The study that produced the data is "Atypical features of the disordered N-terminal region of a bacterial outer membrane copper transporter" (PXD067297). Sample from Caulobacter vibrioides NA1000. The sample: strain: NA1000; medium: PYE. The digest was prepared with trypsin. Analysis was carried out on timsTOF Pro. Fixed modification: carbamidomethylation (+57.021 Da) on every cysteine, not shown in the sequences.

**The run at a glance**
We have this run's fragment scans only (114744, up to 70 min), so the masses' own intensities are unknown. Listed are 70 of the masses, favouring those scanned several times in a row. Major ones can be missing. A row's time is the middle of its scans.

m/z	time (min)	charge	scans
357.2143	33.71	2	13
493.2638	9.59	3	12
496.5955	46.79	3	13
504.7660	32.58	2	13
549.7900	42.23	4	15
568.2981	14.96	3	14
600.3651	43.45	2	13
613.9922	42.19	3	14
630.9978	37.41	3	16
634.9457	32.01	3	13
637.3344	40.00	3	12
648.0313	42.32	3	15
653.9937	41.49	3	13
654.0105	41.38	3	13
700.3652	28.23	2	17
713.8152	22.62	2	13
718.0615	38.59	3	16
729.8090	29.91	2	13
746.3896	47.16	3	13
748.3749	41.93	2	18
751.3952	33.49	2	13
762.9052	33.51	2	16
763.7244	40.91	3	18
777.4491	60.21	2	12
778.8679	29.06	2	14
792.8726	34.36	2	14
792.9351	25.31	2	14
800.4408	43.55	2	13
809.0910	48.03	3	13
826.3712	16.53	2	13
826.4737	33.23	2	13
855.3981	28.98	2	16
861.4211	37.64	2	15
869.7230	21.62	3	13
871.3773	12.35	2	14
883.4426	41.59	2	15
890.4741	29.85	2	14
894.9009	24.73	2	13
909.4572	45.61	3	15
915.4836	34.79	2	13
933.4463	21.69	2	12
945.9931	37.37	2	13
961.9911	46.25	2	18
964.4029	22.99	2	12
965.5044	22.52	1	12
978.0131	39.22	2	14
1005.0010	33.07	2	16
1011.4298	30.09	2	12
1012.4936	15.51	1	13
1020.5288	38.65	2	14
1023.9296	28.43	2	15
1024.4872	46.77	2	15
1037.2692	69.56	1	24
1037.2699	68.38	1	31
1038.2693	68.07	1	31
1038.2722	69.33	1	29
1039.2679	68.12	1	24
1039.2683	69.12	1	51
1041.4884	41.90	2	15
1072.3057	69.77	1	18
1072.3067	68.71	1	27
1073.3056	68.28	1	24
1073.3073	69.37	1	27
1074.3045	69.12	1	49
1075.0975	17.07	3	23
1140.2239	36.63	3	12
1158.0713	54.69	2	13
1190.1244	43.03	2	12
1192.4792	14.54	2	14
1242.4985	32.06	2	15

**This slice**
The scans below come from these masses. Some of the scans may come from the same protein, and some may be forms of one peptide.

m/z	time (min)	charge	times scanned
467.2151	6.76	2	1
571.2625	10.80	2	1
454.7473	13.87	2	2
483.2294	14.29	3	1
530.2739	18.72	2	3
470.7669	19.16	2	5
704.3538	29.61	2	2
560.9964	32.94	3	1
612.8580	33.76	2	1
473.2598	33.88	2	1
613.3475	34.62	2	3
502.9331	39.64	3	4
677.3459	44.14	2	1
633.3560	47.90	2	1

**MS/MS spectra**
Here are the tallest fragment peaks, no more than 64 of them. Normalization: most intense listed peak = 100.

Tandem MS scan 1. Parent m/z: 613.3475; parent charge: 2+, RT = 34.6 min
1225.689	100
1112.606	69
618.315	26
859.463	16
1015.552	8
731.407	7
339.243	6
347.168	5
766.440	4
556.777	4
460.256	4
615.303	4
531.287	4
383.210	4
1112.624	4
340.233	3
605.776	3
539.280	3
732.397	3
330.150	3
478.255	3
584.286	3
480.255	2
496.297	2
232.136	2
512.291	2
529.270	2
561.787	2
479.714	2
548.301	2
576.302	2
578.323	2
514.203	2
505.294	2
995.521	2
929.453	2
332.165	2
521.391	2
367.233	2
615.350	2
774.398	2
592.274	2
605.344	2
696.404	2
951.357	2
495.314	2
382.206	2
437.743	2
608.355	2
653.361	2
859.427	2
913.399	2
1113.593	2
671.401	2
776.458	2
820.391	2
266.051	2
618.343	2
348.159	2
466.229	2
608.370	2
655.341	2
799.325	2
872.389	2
Proposed sequence: IPGVQISAIN(+0.98)GR
Confidence: 98%
From: TonB-dependent receptor (CCNA_00573, A0A0H3C423)
Assigned peaks: 347.168 y3, 460.256 y4, 531.287 y5, 618.315 y6, 731.407 y7, 859.463 y8, 1015.552 y10, 1112.606 y11, 367.233 b4, 608.370 b6, 766.440 b8, 548.301 y11-17^2, 1225.689 precursor, 382.206 int(PGVQ)

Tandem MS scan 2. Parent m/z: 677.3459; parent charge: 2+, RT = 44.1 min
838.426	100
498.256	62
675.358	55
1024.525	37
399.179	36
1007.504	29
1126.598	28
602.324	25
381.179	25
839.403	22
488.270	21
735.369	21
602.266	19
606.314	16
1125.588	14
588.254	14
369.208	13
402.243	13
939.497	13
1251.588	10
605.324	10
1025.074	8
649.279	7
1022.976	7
Proposed sequence: DLTSVYAMANLR
Confidence: 90%
From: TonB-dependent receptor (CCNA_00573, A0A0H3C423)
Assigned peaks: 402.243 y3, 675.358 y6, 838.426 y7, 1024.525 y9, 1125.588 y10, 1007.504 y9-17, 498.256 b5-18

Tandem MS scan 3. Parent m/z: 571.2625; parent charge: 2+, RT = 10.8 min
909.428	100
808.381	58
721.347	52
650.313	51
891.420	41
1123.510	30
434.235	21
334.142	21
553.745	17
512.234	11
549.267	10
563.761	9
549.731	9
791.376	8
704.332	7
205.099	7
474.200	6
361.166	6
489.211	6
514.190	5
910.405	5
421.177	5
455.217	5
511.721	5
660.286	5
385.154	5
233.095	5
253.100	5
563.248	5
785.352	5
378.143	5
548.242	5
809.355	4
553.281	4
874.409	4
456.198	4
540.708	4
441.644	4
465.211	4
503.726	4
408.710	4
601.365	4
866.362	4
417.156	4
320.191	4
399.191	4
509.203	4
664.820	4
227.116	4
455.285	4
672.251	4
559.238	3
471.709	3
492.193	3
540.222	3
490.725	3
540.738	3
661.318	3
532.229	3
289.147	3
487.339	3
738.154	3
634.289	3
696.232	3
Proposed sequence: TMTSATDTTGR
Confidence: 99%
From: TonB-dependent receptor (CCNA_00573, A0A0H3C423)
Assigned peaks: 434.235 y4, 549.267 y5, 650.313 y6, 721.347 y7, 808.381 y8, 909.428 y9, 455.217 y9^2, 233.095 b2, 334.142 b3, 421.177 b4, 532.229 y5-17, 704.332 y7-17, 891.420 y9-18, 512.234 y10-17^2, 474.200 b5-18, 205.099 a2

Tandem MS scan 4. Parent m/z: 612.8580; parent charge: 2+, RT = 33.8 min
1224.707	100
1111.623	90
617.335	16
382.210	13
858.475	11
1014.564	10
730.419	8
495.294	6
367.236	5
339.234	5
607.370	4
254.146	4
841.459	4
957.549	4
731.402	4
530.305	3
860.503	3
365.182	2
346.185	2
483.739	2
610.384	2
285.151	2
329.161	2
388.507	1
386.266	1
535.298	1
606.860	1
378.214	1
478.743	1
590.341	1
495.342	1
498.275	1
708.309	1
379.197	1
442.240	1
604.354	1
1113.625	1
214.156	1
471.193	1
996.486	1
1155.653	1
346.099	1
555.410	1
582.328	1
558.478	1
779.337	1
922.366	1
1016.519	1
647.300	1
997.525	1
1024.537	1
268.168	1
Relative to scan 1, this peptide measures about 0.98 Da lighter. Shared peaks include that scan's b4. Moved by the same mass: scan 1's y3 to 346.185, y5 to 530.305, y6 to 617.335, y7 to 730.419, y8 to 858.475.
Proposed sequence: IPGVQISAINGR
Confidence: 99%
From: TonB-dependent receptor (CCNA_00573, A0A0H3C423)
Assigned peaks: 346.185 y3, 530.305 y5, 617.335 y6, 730.419 y7, 858.475 y8, 957.549 y9, 1014.564 y10, 1111.623 y11, 268.168 b3, 367.236 b4, 495.294 b5, 329.161 y3-17, 442.240 y4-17, 841.459 y8-17, 997.525 y10-17, 604.354 precursor-17^2, 1224.707 precursor, 382.210 int(PGVQ), 582.328 int(PGVQIS)

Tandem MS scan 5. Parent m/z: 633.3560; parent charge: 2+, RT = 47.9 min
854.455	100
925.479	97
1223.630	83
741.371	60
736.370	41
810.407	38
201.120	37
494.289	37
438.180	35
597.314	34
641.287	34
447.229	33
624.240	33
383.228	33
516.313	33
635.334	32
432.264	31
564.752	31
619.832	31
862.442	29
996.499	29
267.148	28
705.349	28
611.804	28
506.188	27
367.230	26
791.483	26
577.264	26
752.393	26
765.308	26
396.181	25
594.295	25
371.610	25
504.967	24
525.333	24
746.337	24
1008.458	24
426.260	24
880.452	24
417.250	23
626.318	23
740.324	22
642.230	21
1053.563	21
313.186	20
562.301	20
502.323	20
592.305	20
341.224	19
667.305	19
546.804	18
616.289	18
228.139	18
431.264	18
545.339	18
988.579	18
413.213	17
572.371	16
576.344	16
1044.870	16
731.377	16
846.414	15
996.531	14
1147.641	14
Proposed sequence: LGVAAIFFQSGR
Confidence: 99%
From: DoxX family protein (CCNA_03366, A0A0H3CC51)
Assigned peaks: 447.229 y4, 594.295 y5, 741.371 y6, 854.455 y7, 925.479 y8, 996.531 y9, 341.224 b4, 525.333 b6, 577.264 y5-17

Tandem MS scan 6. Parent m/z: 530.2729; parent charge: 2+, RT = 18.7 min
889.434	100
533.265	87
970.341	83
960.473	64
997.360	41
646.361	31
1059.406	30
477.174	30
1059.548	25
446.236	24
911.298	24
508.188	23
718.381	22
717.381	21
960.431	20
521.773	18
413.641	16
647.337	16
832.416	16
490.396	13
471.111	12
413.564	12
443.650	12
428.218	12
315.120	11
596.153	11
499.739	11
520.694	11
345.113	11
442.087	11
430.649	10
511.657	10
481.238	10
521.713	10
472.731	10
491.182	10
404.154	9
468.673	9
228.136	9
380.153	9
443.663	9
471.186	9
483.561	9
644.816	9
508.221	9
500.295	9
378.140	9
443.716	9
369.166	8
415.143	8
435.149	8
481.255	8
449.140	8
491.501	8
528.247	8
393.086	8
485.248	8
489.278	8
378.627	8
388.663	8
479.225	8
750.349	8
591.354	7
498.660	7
Proposed sequence: VAGDALSAAER
Confidence: 99%
From: Cyclase homology domain protein (CCNA_01481, A0A0H3C870)
Assigned peaks: 446.236 y4, 533.265 y5, 646.361 y6, 717.381 y7, 832.416 y8, 889.434 y9, 960.473 y10, 228.136 b3, 428.218 y4-18, 1059.548 precursor

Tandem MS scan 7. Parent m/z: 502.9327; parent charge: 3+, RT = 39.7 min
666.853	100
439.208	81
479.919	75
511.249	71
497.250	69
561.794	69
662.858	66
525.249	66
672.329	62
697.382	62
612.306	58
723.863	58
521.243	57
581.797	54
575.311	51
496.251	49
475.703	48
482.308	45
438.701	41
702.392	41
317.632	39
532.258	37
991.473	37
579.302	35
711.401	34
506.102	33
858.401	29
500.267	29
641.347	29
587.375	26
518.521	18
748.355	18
Proposed sequence: no confident match

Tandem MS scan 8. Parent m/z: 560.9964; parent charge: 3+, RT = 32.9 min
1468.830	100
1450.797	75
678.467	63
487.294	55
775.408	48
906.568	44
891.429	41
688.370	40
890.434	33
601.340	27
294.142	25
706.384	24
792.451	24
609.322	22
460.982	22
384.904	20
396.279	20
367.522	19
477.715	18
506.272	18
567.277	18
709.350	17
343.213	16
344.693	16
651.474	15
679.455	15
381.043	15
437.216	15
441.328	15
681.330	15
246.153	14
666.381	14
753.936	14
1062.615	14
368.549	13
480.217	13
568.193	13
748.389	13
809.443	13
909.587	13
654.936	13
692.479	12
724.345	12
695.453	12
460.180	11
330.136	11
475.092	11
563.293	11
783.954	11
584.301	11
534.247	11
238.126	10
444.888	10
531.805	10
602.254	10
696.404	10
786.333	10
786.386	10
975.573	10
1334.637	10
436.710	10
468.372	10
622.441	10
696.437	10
Proposed sequence: VLVRPIIDSSNQLAR
Confidence: 99%
From: TonB-dependent receptor (CCNA_00573, A0A0H3C423)
Assigned peaks: 246.153 y2, 487.294 y4, 601.340 y5, 688.370 y6, 344.693 y6^2, 775.408 y7, 890.434 y8, 1468.830 y13, 678.467 b6, 396.279 b7^2, 906.568 b8, 753.936 b14^2, 436.710 y8-18^2, 1450.797 y13-18, 1062.615 b10-18

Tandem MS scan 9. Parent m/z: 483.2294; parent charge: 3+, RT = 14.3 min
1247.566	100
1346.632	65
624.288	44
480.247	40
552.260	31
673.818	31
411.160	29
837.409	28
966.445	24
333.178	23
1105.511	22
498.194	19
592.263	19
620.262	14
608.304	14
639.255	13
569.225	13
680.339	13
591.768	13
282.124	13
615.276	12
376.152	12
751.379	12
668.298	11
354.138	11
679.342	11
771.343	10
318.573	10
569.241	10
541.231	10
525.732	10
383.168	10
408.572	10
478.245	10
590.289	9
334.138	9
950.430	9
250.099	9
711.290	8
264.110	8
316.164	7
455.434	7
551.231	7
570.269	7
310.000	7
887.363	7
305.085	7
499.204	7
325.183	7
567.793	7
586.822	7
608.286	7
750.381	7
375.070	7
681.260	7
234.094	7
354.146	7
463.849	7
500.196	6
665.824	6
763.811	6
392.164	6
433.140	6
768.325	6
Proposed sequence: TVGSHESAAQFDAK
Confidence: 99%
From: TonB-dependent receptor (CCNA_00573, A0A0H3C423)
Assigned peaks: 333.178 y3, 480.247 y4, 608.304 y5, 679.342 y6, 750.381 y7, 837.409 y8, 966.445 y9, 552.260 y10^2, 1247.566 y12, 624.288 y12^2, 1346.632 y13, 673.818 y13^2, 590.289 y5-18, 615.276 y12-18^2, 950.430 b10-18, 334.138 int(FDA), 411.160 int(GSHE)

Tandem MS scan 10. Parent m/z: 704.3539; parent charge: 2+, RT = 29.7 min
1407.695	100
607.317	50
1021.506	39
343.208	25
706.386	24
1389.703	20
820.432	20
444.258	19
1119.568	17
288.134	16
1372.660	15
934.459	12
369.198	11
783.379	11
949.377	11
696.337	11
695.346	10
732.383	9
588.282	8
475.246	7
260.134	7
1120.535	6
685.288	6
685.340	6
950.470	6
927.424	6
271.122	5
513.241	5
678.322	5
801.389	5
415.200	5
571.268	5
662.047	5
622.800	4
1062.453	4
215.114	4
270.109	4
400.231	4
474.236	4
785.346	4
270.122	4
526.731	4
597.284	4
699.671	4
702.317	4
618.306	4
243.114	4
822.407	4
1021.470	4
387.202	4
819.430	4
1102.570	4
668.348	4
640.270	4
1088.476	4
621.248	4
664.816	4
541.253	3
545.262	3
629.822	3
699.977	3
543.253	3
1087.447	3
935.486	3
Proposed sequence: WTVSNNVYTPAR
Confidence: 99%
From: TonB-dependent receptor (CCNA_00573, A0A0H3C423)
Assigned peaks: 343.208 y3, 444.258 y4, 607.317 y5, 706.386 y6, 820.432 y7, 1021.506 y9, 288.134 b2, 387.202 b3, 474.236 b4, 588.282 b5, 702.317 b6, 801.389 b7, 1102.570 y10-18, 270.122 b2-18, 685.288 b6-17, 783.379 b7-18, 695.346 precursor-18^2, 1407.695 precursor

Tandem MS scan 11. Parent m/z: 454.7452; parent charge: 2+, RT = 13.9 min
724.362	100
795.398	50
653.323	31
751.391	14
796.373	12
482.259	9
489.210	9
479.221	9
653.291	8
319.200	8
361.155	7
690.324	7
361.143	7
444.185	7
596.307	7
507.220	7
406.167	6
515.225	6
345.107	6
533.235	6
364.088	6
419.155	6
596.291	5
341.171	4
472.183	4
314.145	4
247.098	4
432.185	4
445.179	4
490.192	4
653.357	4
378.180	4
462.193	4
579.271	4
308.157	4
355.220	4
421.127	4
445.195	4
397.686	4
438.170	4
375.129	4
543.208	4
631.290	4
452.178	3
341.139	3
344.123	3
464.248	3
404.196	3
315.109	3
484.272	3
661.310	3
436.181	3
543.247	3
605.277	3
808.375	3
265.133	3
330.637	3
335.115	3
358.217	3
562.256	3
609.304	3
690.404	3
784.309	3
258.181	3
Proposed sequence: LAAGNYTAK
Confidence: 99%
From: TonB-dependent receptor (CCNA_00573, A0A0H3C423)
Assigned peaks: 319.200 y3, 482.259 y4, 596.307 y5, 653.323 y6, 724.362 y7, 795.398 y8, 464.248 y4-18, 579.271 y5-17, 314.145 int(AAGN), 436.181 int(GNYT)

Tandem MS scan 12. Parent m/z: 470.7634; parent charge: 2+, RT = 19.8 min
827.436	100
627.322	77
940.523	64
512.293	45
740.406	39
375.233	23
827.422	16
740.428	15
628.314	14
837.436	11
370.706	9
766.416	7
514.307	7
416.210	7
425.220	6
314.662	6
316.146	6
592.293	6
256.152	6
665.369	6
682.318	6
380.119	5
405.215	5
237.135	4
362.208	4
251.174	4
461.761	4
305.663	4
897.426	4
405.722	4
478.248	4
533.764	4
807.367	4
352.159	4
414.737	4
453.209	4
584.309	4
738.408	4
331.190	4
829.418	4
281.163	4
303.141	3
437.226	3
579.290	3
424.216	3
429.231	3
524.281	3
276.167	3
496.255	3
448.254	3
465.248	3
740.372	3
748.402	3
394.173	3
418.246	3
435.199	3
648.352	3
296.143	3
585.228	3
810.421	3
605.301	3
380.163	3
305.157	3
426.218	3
Proposed sequence: LSLDHVTR
Confidence: 99%
From: DoxX family protein (CCNA_03366, A0A0H3CC51)
Assigned peaks: 276.167 y2, 375.233 y3, 512.293 y4, 627.322 y5, 740.406 y6, 370.706 y6^2, 827.436 y7, 429.231 b4, 665.369 b6, 766.416 b7, 305.157 y5-18^2, 810.421 y7-17, 405.215 y7-18^2, 748.402 b7-18, 461.761 precursor-18^2, 940.523 precursor, 237.135 int(HV), 352.159 int(DHV), 453.209 int(SLDH), 465.248 int(LDHV)

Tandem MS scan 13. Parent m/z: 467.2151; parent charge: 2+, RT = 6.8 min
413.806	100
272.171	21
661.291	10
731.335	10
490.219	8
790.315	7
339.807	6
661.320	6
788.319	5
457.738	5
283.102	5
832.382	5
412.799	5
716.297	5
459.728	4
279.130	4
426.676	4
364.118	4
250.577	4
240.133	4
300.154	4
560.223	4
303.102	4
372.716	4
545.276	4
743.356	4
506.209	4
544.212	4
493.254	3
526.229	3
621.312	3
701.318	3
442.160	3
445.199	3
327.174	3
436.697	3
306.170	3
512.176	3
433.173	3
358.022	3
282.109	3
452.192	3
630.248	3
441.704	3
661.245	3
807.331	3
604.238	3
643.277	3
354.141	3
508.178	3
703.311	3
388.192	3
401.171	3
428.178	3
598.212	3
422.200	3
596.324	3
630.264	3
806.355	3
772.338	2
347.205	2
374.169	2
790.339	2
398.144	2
Proposed sequence: TTGDATDPR
Confidence: 50%
From: Cyclase homology domain protein (CCNA_01481, A0A0H3C870), if the peptide is right
Assigned peaks: 272.171 y2, 731.335 y7, 832.382 y8, 428.178 b5-18

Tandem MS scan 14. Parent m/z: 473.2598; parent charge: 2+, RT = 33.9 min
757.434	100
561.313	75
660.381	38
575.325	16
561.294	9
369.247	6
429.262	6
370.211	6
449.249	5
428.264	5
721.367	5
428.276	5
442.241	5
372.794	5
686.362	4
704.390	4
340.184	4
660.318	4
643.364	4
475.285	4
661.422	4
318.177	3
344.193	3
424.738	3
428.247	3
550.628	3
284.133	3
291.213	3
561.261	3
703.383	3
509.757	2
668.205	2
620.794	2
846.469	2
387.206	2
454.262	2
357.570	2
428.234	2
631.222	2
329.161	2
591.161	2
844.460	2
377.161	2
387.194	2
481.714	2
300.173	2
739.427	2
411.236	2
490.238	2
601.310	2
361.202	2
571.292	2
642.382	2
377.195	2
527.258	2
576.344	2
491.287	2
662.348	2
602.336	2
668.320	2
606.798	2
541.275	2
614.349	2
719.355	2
Proposed sequence: TSPVSLWR
Confidence: 99%
From: DoxX family protein (CCNA_03366, A0A0H3CC51)
Assigned peaks: 361.202 y2, 561.313 y4, 660.381 y5, 757.434 y6, 844.460 y7, 739.427 y6-18, 370.211 y6-18^2

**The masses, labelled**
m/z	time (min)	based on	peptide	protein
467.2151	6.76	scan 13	TTGDATDPR (uncertain)	Cyclase homology domain protein (A0A0H3C870), if the peptide is right
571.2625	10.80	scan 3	TMTSATDTTGR	TonB-dependent receptor (A0A0H3C423)
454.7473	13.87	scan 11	LAAGNYTAK	TonB-dependent receptor (A0A0H3C423)
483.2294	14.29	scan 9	TVGSHESAAQFDAK	TonB-dependent receptor (A0A0H3C423)
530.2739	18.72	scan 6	VAGDALSAAER	Cyclase homology domain protein (A0A0H3C870)
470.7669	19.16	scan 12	LSLDHVTR	DoxX family protein (A0A0H3CC51)
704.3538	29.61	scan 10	WTVSNNVYTPAR	TonB-dependent receptor (A0A0H3C423)
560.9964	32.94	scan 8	VLVRPIIDSSNQLAR	TonB-dependent receptor (A0A0H3C423)
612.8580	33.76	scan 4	IPGVQISAINGR	TonB-dependent receptor (A0A0H3C423)
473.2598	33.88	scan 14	TSPVSLWR	DoxX family protein (A0A0H3CC51)
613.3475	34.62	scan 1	IPGVQISAIN(+0.98)GR	TonB-dependent receptor (A0A0H3C423)
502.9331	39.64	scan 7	no label	-
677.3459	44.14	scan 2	DLTSVYAMANLR	TonB-dependent receptor (A0A0H3C423)
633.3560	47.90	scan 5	LGVAAIFFQSGR	DoxX family protein (A0A0H3CC51)

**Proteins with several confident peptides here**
- Scans 1, 2, 3, 4, 8, 9, 10 and 11: 7 peptides of TonB-dependent receptor (CCNA_00573, A0A0H3C423). These scans cover residues 126-137, 272-283, 460-473, 570-581, 621-629 and 658-683 of its 923 residues.
- Scans 5, 12 and 14: 3 peptides of DoxX family protein (CCNA_03366, A0A0H3CC51). These scans cover residues 2-9, 34-45 and 141-148 of its 150 residues.